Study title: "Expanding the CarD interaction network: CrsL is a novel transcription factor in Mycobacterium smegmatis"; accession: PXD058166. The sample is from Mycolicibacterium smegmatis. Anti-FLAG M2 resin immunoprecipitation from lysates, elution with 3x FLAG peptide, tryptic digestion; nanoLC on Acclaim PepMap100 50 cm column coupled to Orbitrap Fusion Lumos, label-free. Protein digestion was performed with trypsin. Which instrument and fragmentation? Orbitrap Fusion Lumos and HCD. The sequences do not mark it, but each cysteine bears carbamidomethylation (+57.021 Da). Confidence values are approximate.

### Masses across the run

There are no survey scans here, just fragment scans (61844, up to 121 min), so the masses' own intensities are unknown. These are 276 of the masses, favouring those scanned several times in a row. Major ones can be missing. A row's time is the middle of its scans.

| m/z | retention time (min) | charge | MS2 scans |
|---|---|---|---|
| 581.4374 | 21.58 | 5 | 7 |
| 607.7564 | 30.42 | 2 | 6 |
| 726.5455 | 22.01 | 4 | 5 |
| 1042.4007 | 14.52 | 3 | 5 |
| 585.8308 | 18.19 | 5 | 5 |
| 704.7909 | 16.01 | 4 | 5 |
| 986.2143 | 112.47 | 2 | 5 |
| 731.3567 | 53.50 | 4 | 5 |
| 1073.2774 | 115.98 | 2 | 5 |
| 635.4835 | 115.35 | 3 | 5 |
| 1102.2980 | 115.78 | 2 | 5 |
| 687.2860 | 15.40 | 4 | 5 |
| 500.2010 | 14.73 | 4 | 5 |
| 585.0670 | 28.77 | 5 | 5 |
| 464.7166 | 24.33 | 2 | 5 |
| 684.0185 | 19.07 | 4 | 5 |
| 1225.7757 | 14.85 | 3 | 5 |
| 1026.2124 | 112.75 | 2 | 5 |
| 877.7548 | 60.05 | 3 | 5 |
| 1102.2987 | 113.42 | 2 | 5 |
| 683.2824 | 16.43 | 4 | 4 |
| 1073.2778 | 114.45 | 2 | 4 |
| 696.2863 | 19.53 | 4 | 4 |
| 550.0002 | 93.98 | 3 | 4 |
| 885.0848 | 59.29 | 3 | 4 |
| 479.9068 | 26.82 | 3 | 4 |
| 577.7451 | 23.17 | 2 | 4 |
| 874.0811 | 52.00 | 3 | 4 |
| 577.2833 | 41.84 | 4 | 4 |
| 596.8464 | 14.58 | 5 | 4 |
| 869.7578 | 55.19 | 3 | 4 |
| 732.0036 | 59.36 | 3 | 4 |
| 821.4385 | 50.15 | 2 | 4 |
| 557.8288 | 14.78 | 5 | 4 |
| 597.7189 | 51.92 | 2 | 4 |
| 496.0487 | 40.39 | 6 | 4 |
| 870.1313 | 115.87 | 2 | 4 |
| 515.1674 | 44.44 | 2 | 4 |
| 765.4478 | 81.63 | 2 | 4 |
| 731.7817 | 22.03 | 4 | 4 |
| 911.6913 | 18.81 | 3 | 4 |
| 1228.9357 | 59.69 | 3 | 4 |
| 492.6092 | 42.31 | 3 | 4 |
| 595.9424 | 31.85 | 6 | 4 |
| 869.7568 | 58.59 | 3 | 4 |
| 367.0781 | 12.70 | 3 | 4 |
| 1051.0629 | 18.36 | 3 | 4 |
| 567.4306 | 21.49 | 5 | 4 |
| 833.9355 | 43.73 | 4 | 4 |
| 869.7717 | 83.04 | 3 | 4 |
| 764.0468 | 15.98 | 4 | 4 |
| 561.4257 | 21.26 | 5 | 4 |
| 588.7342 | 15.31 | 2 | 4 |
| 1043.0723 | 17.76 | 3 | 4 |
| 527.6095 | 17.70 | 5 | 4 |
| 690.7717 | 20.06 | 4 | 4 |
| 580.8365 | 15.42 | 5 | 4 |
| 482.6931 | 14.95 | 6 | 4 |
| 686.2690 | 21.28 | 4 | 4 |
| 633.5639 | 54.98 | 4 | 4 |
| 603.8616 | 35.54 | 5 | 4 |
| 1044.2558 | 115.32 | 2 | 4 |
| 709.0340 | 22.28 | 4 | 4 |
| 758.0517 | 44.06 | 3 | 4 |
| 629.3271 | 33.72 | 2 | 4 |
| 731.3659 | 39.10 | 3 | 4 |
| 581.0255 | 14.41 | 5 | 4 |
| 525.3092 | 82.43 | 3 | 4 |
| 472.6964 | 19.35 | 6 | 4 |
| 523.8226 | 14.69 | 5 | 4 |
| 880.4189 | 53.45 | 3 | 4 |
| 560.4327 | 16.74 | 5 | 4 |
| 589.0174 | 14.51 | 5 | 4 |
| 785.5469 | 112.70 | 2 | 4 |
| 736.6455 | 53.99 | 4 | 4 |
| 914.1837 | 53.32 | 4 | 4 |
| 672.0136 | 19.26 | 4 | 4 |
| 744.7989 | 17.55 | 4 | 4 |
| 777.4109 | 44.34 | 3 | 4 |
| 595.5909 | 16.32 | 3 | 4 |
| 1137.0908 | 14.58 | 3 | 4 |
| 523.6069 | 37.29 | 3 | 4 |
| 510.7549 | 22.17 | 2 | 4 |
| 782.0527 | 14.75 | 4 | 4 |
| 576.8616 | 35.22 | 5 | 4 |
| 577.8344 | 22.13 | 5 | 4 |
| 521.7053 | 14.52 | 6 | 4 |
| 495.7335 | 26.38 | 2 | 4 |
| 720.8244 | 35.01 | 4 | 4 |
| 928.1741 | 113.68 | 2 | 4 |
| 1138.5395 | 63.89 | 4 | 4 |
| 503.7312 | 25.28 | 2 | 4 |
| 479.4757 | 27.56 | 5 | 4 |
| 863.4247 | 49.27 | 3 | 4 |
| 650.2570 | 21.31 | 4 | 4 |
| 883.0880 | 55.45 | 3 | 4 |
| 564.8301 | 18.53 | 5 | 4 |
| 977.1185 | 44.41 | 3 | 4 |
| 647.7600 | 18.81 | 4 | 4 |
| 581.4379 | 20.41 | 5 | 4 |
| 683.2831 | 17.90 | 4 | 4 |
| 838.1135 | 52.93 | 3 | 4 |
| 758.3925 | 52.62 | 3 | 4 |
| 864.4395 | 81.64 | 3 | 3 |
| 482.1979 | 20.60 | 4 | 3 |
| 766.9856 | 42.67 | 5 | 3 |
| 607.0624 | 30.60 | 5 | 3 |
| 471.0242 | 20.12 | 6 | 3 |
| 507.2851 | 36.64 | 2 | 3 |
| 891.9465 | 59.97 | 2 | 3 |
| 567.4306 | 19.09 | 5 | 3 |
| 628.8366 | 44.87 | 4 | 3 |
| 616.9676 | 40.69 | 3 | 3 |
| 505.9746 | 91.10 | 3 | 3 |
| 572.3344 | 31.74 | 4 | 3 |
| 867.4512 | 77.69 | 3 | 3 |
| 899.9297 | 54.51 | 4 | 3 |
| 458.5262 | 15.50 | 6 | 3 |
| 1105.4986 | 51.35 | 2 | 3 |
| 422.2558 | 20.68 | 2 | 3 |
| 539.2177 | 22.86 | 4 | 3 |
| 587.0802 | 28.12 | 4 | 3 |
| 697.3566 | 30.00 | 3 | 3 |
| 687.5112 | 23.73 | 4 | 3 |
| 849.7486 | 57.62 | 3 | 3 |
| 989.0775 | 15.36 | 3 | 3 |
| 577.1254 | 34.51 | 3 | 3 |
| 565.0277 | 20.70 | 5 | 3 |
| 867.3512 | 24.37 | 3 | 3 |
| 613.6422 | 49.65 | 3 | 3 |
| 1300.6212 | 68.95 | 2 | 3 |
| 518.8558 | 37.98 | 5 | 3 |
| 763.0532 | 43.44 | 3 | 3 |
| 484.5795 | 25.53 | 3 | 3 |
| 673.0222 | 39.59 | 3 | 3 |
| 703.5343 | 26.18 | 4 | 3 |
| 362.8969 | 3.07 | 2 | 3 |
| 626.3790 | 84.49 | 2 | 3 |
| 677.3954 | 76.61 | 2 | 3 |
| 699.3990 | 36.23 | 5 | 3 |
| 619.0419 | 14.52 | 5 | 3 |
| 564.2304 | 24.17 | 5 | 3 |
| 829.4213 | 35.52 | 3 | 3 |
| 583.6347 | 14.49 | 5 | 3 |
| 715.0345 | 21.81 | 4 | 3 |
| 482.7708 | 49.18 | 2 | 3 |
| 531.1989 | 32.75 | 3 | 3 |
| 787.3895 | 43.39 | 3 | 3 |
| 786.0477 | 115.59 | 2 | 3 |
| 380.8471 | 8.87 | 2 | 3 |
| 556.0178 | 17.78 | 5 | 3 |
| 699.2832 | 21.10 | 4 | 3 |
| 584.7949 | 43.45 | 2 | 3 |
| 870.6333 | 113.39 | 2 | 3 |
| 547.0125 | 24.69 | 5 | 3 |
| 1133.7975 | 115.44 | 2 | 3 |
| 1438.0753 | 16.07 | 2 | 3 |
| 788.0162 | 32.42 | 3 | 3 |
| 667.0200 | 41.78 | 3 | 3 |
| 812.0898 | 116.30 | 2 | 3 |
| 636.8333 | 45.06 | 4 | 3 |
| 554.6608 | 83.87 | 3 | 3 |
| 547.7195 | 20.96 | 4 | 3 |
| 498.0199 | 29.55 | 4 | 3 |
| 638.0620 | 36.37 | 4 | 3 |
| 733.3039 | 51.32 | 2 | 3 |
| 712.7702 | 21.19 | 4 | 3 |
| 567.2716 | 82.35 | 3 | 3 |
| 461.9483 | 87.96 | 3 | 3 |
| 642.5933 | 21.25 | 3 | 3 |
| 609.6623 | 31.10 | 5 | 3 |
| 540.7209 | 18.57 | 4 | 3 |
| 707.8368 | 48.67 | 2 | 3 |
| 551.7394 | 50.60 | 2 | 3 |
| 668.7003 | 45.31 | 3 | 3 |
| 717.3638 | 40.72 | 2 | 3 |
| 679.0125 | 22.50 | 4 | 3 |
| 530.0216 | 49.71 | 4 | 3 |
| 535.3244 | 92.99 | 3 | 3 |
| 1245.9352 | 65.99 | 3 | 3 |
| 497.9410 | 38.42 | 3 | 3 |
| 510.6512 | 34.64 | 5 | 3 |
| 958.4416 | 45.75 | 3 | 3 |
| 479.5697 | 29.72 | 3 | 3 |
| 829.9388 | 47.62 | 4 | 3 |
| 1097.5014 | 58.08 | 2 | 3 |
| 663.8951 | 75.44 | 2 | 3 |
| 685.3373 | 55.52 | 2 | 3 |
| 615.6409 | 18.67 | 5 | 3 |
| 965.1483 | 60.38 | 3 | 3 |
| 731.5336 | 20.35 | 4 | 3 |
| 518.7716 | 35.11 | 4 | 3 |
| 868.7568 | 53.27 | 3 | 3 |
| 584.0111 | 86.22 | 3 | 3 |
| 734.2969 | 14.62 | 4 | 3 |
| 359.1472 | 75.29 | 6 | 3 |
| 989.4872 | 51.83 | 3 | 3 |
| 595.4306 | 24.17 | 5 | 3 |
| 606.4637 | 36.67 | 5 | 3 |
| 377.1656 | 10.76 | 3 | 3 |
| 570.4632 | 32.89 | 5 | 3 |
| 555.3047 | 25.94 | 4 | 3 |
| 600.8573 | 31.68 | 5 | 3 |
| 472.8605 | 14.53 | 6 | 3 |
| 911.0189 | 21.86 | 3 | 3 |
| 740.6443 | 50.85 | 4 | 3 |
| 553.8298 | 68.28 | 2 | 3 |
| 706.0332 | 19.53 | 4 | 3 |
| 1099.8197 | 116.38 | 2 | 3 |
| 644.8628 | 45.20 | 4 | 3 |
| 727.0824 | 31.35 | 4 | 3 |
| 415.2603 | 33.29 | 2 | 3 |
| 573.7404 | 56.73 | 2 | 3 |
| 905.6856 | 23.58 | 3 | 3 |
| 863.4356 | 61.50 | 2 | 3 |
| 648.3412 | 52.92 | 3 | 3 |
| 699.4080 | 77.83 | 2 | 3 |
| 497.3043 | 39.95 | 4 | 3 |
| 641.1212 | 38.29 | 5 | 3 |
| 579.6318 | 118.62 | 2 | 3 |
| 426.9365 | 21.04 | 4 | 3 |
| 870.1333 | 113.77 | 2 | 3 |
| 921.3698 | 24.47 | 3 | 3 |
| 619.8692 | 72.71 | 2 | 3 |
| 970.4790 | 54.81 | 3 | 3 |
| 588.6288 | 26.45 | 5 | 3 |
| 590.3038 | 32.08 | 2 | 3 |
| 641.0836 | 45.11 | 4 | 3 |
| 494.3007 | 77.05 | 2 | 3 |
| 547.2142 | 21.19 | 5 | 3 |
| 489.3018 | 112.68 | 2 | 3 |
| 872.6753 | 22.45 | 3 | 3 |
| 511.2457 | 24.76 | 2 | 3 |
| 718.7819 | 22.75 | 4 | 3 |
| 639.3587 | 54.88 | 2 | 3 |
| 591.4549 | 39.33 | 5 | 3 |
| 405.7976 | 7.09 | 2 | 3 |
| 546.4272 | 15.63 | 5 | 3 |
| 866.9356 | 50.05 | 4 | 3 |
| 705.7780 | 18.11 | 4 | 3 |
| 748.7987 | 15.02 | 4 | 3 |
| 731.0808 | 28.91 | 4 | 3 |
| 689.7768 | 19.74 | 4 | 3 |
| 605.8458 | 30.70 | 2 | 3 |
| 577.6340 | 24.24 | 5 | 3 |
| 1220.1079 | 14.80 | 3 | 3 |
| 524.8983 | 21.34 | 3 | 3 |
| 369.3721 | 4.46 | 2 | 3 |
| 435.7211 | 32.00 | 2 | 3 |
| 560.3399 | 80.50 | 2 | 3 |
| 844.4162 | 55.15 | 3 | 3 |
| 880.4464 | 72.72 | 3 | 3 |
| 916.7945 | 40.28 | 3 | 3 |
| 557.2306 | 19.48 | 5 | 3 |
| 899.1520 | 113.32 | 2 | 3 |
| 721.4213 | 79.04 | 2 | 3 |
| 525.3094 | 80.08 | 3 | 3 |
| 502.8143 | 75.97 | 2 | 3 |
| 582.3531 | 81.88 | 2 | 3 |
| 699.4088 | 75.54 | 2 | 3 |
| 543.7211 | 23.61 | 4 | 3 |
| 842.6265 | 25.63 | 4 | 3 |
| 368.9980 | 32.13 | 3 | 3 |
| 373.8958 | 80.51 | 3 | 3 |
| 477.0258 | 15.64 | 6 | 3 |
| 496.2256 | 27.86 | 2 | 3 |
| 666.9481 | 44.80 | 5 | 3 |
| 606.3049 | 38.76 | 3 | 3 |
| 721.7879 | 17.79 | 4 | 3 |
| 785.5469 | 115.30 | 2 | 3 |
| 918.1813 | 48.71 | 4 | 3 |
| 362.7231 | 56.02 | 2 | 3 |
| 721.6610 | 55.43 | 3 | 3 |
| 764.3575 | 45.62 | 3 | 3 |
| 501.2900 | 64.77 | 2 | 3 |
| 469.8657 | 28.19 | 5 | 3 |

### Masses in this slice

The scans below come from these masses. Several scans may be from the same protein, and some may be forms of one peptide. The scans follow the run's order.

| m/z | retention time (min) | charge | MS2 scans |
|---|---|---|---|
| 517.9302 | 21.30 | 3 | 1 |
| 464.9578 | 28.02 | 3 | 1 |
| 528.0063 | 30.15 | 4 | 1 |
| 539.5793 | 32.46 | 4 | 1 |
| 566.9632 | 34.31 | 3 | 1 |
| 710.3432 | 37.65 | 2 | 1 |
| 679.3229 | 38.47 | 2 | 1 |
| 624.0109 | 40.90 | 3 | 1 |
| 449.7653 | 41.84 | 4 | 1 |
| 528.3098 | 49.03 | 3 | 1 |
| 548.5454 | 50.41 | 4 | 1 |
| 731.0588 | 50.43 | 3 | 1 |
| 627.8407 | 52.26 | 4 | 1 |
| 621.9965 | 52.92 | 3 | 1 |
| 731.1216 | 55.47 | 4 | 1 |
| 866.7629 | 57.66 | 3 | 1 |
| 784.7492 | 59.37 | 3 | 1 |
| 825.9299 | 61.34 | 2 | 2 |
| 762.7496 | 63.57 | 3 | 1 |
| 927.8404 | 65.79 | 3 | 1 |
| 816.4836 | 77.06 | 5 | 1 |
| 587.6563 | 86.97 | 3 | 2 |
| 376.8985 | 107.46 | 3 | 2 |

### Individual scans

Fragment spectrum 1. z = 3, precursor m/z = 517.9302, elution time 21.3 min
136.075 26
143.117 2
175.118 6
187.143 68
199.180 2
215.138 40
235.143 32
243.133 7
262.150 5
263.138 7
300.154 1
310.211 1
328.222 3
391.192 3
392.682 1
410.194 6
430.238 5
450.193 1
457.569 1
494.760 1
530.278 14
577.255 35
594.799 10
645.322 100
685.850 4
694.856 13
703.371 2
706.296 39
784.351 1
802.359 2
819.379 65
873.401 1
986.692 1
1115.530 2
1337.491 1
Assignment: YVTEAERASGALER
Confidence: very strong, 99%
Alternative assignments: -
Annotation:
- y1, 175.118
- y7, 703.371
- y8++, 430.238
- y9++, 494.760
- y10++, 530.278
- y11++, 594.799
- y12++, 645.322
- y13++, 694.856
- b2, 263.138
- y13-H2O++, 685.850
- a2, 235.143
- internal LE, 243.133
- immonium Y, 136.075
Further peaks fit a co-eluting peptide: TLLEGEESR, charge 2, m/z 517.26; its peaks: b2 215.138, y2 262.150, b3 328.222, y3 391.192, y5 577.255, y6 706.296, y7 819.379

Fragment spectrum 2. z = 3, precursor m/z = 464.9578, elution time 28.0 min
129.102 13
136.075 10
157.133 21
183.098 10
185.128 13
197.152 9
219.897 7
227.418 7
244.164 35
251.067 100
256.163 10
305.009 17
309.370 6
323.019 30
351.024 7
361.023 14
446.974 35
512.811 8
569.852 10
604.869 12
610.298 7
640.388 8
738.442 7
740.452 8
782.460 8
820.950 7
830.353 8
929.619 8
Assignment: LAALGTKVGPAAVPK
Confidence: strong, 90%
Alternative assignments: -
Annotation:
- y2, 244.164
- y8, 738.442
- y11++, 512.811
- y13++, 604.869
- y14++, 640.388
- b2, 185.128
- b3, 256.163
- y1-H2O, 129.102
- a2, 157.133

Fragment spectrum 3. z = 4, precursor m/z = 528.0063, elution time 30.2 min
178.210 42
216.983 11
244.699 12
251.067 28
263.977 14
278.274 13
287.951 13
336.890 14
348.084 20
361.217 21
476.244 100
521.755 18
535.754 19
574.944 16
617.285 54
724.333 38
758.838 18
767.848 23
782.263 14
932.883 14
Assignment: SEEHLRNGFYVDSVDSVR
Confidence: strong, 90%
Alternative assignments: -
Annotation:
- y3, 361.217
- y4, 476.244
- b9++, 535.754
- b10++, 617.285
- b12++, 724.333
- b13++, 767.848
- b13-H2O++, 758.838

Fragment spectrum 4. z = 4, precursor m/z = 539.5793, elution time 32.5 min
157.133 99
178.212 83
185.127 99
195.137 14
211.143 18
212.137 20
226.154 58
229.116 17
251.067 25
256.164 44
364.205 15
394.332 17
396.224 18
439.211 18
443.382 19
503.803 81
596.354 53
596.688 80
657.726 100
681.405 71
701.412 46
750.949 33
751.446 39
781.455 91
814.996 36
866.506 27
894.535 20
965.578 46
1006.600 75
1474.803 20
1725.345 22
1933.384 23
Compared with scan 2, this peptide measures about 762.44 Da heavier. The peaks in common include scan 2's b2 and b3. Moved by the same mass: scan 2's y2 to 1006.600 (y10 here).
Assignment: LAALGTKVGPAAVPKGPLPQAAK
Confidence: strong, 90%
Alternative assignments: -
Annotation:
- y8, 781.455
- y10, 1006.600
- y10++, 503.803
- y15++, 701.412
- y16++, 750.949
- y17++, 814.996
- y19+++, 596.354
- y21+++, 657.726
- y22+++, 681.405
- b2, 185.127
- b3, 256.164
- a2, 157.133
- internal PL, 211.143
- internal PK, 226.154
- y19+++ isotope, 596.688
- y16++ isotope, 751.446

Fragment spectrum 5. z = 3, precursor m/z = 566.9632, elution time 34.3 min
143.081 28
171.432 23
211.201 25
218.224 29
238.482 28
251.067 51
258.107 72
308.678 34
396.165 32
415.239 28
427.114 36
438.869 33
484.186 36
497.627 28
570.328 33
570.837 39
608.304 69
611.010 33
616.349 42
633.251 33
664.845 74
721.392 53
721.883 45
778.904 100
Assignment: AADLIEQNLDPTRRS
Confidence: strong, 90%
Alternative assignments: -
Annotation:
- y5, 616.349
- y5++, 308.678
- y10++, 608.304
- y11++, 664.845
- y12++, 721.392
- y13++, 778.904
- b2, 143.081
- b3, 258.107

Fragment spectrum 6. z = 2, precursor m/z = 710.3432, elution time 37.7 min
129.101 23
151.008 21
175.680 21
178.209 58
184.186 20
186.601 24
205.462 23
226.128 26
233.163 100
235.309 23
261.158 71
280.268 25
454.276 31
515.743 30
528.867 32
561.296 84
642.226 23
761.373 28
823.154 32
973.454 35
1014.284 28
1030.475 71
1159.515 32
Assignment: IFEGPDAEGLTDR
Confidence: strong, 90%
Alternative assignments: -
Annotation:
- y5, 561.296
- y7, 761.373
- y9, 973.454
- y10, 1030.475
- y10++, 515.743
- y11, 1159.515
- b2, 261.158
- a2, 233.163

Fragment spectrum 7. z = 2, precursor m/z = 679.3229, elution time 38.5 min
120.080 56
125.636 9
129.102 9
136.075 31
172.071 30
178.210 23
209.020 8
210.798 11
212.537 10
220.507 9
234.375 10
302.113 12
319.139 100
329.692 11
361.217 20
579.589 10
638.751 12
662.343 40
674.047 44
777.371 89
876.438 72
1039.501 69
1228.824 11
Assignment: NGFYVDSVDSVR
Confidence: very strong, 99%
Alternative assignments: -
Annotation:
- y3, 361.217
- y6, 662.343
- y7, 777.371
- y8, 876.438
- y9, 1039.501
- b2, 172.071
- b3, 319.139
- b3-NH3, 302.113
- immonium F, 120.080
- immonium Y, 136.075

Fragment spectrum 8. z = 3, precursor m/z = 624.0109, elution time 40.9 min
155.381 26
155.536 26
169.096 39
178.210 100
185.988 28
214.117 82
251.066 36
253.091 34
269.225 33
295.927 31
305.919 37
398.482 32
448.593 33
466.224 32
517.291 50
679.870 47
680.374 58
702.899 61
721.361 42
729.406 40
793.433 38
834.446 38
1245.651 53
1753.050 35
Assignment: AAAAQVLPDAKLAAFEQR
Confidence: strong, 90%
Alternative assignments: -
Annotation:
- y6, 721.361
- y7, 834.446
- y9++, 517.291
- y11, 1245.651
- y12++, 679.870
- y13++, 729.406
- y14++, 793.433
- b3, 214.117
- y12++ isotope, 680.374

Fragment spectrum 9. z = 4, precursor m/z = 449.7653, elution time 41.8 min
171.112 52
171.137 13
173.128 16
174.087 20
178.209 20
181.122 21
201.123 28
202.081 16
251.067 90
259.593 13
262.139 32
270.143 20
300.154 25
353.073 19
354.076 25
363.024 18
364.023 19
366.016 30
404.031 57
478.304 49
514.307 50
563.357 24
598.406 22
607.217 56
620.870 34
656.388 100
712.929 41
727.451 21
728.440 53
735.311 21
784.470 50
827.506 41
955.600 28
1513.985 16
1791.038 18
Assignment: GLNSLADAVKVTLGPKGR
Confidence: very strong, 99%
Alternative assignments: -
Annotation:
- y5, 514.307
- y7, 728.440
- y8, 827.506
- y9, 955.600
- y9++, 478.304
- y11++, 563.357
- y12++, 620.870
- y13++, 656.388
- y14++, 712.929
- b2, 171.112
- internal SL-CO, 173.128
- internal NS-CO, 174.087
- internal SL, 201.123
- internal NS, 202.081
- internal LAD, 300.154

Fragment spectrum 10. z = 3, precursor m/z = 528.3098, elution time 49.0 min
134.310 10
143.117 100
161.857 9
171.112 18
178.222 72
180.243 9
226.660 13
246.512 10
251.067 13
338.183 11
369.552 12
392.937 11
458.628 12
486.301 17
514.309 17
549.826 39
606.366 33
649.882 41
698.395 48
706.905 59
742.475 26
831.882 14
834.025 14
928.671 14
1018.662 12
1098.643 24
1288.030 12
Relative to scan 9, this peptide measures about 213.12 Da lighter. The peaks in common include scan 9's b2. Moved by the same mass, divided by the ion's charge: scan 9's y9 to 742.475 (y7 here), y12++ to 514.309 (y10++ here), y13++ to 549.826 (y11++ here), y14++ to 606.366 (y12++ here).
Assignment: GLNSLADAVKVTLGPK
Confidence: strong, 90%
Alternative assignments: -
Annotation:
- y7, 742.475
- y10++, 514.309
- y11, 1098.643
- y11++, 549.826
- y12++, 606.366
- y13++, 649.882
- y14++, 706.905
- b2, 171.112
- y14-NH3++, 698.395
- a2, 143.117

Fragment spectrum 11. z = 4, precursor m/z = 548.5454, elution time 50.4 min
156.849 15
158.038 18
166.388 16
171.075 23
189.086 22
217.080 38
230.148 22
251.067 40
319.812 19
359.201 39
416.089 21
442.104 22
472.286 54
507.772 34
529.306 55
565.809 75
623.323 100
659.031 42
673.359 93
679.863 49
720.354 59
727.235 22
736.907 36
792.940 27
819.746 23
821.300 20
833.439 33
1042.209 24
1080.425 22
Assignment: TDFDKLIIDVETKNSISPR
Confidence: very strong, 99%
Alternative assignments: -
Annotation:
- y3, 359.201
- y4, 472.286
- y6, 673.359
- y10++, 565.809
- y11++, 623.323
- y12++, 679.863
- y14++, 792.940
- y17+++, 659.031
- b2, 217.080
- b6, 720.354
- b7, 833.439
- a2, 189.086
- internal TK, 230.148

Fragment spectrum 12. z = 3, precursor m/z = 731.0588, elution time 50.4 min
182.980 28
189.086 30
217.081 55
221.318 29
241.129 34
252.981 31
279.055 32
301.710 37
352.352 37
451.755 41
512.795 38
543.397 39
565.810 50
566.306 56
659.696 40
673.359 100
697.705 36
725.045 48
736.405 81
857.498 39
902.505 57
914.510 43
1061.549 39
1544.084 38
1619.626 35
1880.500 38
Same neutral mass as scan 11, in a different charge state and at about the same time. Shared peaks include that scan's b2, y6 and y10++.
Assignment: TDFDKLIIDVETKNSISPR
Confidence: strong, 90%
Alternative assignments: -
Annotation:
- y6, 673.359
- y8, 902.505
- y8++, 451.755
- y10++, 565.810
- y13++, 736.405
- y16++, 914.510
- b2, 217.081
- b9, 1061.549
- a2, 189.086
- p-H2O+++, 725.045
- y10++ isotope, 566.306

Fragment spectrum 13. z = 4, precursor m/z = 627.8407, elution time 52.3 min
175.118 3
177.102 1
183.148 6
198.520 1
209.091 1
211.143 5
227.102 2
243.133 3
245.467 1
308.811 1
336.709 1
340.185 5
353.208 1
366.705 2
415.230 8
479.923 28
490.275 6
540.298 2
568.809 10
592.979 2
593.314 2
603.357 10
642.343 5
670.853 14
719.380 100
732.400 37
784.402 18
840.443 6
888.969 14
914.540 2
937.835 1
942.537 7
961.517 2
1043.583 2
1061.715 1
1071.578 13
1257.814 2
Assignment: SRFVIEPLEPGFGYTLGNSLRR
Confidence: very strong, 99%
Alternative assignments: -
Annotation:
- y1, 175.118
- y9++, 540.298
- y10++, 568.809
- y11++, 642.343
- y12++, 670.853
- y13++, 719.380
- y13+++, 479.923
- y15++, 840.443
- y16++, 888.969
- y16+++, 592.979
- b4, 490.275
- b5, 603.357
- b6, 732.400
- b6++, 366.705
- b7++, 415.230
- b8, 942.537
- b9, 1071.578
- a8, 914.540
- a9, 1043.583
- internal PL-CO, 183.148
- internal EP-H2O, 209.091
- internal PL, 211.143
- internal EP, 227.102
- internal IE, 243.133
- internal IEP, 340.185
- y16+++ isotope, 593.314

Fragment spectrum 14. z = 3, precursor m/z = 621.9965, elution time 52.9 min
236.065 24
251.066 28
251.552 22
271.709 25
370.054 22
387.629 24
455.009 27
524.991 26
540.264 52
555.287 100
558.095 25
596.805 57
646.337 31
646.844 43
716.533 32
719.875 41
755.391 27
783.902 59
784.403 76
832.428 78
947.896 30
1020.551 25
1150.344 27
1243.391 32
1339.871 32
Assignment: LSPGAFVLLDDYANRGR
Confidence: strong, 90%
Alternative assignments: -
Annotation:
- y9++, 540.264
- y10++, 596.805
- y11++, 646.337
- y12++, 719.875
- y13++, 755.391
- y14++, 783.902
- y15++, 832.428
- b6-H2O, 555.287
- y11++ isotope, 646.844
- y14++ isotope, 784.403

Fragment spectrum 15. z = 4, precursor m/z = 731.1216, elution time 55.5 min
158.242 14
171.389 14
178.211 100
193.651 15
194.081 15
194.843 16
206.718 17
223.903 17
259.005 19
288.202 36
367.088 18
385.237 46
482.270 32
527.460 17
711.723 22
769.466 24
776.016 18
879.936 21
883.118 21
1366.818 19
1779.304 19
Assignment: IYYERIEPVAESFPDDLDPRIDLR
Confidence: weak, 60%
Alternative assignments: anything else, weak, 40%
Annotation:
- y2, 288.202
- y6, 769.466
- y6++, 385.237
- y15++, 879.936
- internal LDPR, 482.270

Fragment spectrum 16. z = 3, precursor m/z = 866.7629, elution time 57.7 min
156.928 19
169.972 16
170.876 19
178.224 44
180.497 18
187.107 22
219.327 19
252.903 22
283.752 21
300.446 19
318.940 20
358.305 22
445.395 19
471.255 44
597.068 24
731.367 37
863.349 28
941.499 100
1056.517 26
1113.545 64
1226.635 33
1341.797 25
Assignment: DVDYIEAHGTGTILGDPIEADALGR
Confidence: weak, 60%
Alternative assignments: anything else, weak, 40%
Annotation:
- y7, 731.367
- y9, 941.499
- y9++, 471.255
- y10, 1056.517
- y11, 1113.545
- y12, 1226.635
- a2, 187.107

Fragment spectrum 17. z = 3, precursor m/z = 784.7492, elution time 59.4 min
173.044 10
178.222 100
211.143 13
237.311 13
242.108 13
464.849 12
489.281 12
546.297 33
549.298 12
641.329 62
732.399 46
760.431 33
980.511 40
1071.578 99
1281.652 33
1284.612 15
Relative to scan 13, this peptide measures about 156.11 Da lighter. Shared peaks include scan 13's b6 and b9. Moved by the same mass, divided by the ion's charge: that scan's y13++ to 641.329 (y12++ here).
Assignment: SRFVIEPLEPGFGYTLGNSLR
Confidence: strong, 90%
Alternative assignments: -
Annotation:
- y5, 546.297
- y7, 760.431
- y9, 980.511
- y12, 1281.652
- y12++, 641.329
- b6, 732.399
- b9, 1071.578
- internal PL, 211.143

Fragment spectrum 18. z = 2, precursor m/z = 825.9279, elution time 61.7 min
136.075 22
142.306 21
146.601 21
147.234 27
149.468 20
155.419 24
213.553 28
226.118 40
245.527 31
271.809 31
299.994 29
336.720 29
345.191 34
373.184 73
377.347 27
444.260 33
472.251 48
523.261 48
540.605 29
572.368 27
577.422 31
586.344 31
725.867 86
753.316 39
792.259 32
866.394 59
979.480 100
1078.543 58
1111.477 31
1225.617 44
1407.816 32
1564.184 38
Assignment: LSPGAFVLLDDYANR
Confidence: very strong, 99%
Alternative assignments: -
Annotation:
- y4, 523.261
- y6, 753.316
- y7, 866.394
- y8, 979.480
- y9, 1078.543
- y10, 1225.617
- y13++, 725.867
- internal PGA, 226.118
- internal PGAF, 373.184
- internal PGAFV, 472.251
- immonium Y, 136.075

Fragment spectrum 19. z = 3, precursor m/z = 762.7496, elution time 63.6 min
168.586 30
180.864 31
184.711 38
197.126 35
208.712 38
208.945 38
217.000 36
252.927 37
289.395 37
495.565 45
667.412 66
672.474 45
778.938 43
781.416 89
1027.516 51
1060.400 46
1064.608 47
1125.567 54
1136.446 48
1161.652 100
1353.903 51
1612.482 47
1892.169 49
Assignment: EAEEPTKQLVPLAVSAFLTSR
Confidence: weak, 60%
Alternative assignments: anything else, weak, 40%
Annotation:
- y7, 781.416
- y10, 1064.608
- y11, 1161.652
- b10, 1125.567
- internal PTKQLV, 667.412

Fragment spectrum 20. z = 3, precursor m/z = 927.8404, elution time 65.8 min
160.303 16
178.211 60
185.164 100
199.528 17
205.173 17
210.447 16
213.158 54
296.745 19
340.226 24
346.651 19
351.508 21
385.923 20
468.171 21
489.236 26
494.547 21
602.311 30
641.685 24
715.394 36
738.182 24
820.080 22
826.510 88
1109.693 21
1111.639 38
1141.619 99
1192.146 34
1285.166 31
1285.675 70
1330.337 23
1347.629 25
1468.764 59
Assignment: LVGETPIYDIIVGNGEGEVPLAKLER
Confidence: weak, 60%
Alternative assignments: anything else, weak, 40%
Annotation:
- y7, 826.510
- y10, 1111.639
- y14, 1468.764
- y21++, 1141.619
- y22++, 1192.146
- y24++, 1285.166
- b2, 213.158
- a2, 185.164
- internal PIYDI, 602.311
- internal PIYDII, 715.394
- y24++ isotope, 1285.675

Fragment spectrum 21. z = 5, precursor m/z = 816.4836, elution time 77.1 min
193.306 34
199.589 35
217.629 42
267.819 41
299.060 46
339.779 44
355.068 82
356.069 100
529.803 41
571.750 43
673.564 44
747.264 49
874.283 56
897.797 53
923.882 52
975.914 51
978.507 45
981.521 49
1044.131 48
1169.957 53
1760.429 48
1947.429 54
Assignment: unassigned

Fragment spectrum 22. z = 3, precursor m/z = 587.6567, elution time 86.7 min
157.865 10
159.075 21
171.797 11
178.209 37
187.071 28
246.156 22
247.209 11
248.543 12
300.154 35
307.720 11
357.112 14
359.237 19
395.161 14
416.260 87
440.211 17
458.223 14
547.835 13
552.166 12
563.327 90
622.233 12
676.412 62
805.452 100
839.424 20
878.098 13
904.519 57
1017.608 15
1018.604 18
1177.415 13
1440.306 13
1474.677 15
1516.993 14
Assignment: DALASAGGTLVELFGLAR
Confidence: very strong, 99%
Alternative assignments: -
Annotation:
- y2, 246.156
- y3, 359.237
- y4, 416.260
- y5, 563.327
- y6, 676.412
- y7, 805.452
- y8, 904.519
- y9, 1017.608
- b2, 187.071
- b3, 300.154
- b5, 458.223
- b5-H2O, 440.211
- b10-H2O, 839.424
- a2, 159.075
- y9 isotope, 1018.604

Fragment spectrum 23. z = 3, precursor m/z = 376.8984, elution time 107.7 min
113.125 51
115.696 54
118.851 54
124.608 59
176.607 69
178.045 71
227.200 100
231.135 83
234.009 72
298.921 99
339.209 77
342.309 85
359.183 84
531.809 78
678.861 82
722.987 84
Assignment: QIPLFELIR
Confidence: weak, 60%
Alternative assignments: anything else, weak, 40%
Annotation:
- b3, 339.209

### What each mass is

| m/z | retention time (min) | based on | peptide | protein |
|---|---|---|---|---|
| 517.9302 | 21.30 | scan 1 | YVTEAERASGALER | rmt3 |
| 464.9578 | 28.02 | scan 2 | LAALGTKVGPAAVPK | Conserved transmembrane protein (I7FPJ5) |
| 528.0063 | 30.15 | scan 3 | SEEHLRNGFYVDSVDSVR | rmt3 |
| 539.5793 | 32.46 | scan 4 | LAALGTKVGPAAVPKGPLPQAAK | Conserved transmembrane protein (I7FPJ5) |
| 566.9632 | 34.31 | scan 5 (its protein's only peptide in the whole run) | AADLIEQNLDPTRRS | gtf3 (rests on one peptide) |
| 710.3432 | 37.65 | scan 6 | IFEGPDAEGLTDR | Carboxymuconolactone decarboxylase (I7G4D8) |
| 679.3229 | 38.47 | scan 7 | NGFYVDSVDSVR | rmt3 |
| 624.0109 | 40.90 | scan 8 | AAAAQVLPDAKLAAFEQR | pks13 |
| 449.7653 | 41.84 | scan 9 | GLNSLADAVKVTLGPKGR | groEL2 |
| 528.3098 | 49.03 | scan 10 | GLNSLADAVKVTLGPK | groEL2 |
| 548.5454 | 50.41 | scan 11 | TDFDKLIIDVETKNSISPR | rpoA |
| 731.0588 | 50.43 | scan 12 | TDFDKLIIDVETKNSISPR | rpoA |
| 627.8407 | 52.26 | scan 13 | SRFVIEPLEPGFGYTLGNSLRR | rpoA |
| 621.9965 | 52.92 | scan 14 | LSPGAFVLLDDYANRGR | rmt3 |
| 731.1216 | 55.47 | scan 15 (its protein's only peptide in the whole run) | IYYERIEPVAESFPDDLDPRIDLR (uncertain) | UPF0409 lipoprotein (I7FS93), if the peptide is right (rests on one peptide) |
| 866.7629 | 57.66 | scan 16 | DVDYIEAHGTGTILGDPIEADALGR (uncertain) | pks13, if the peptide is right |
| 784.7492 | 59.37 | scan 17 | SRFVIEPLEPGFGYTLGNSLR | rpoA |
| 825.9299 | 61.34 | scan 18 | LSPGAFVLLDDYANR | rmt3 |
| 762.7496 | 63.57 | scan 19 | EAEEPTKQLVPLAVSAFLTSR (uncertain) | pks13, if the peptide is right |
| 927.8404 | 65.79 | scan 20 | LVGETPIYDIIVGNGEGEVPLAKLER (uncertain) | Conserved transmembrane protein (I7FPJ5), if the peptide is right |
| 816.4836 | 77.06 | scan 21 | not assigned | - |
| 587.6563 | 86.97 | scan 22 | DALASAGGTLVELFGLAR | rpoA |
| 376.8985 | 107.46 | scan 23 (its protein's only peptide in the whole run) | QIPLFELIR (uncertain) | Hemerythrin HHE cation binding domain protein (I7FKZ9), if the peptide is right (rests on one peptide) |

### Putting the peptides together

- Scans 1, 3, 7, 14 and 18: 5 peptides of Rmt3 (rmt3, Q2YHH8). These scans cover residues 164-195 and 247-263 of its 296 residues.
- Scans 2 and 4: 2 peptides of Conserved transmembrane protein (MSMEI_4186, I7FPJ5). These scans cover residues 217-239 of its 250 residues. Scan 20 may belong here too.
- Scans 9 and 10: 2 peptides of Chaperonin GroEL 2 (groEL2, A0QQU5). These scans cover residues 18-35 of its 541 residues.
- Scans 11, 12, 13, 17 and 22: 4 peptides of DNA-directed RNA polymerase subunit alpha (rpoA, A0QSL8). These scans cover residues 19-40 and 187-223 of its 350 residues.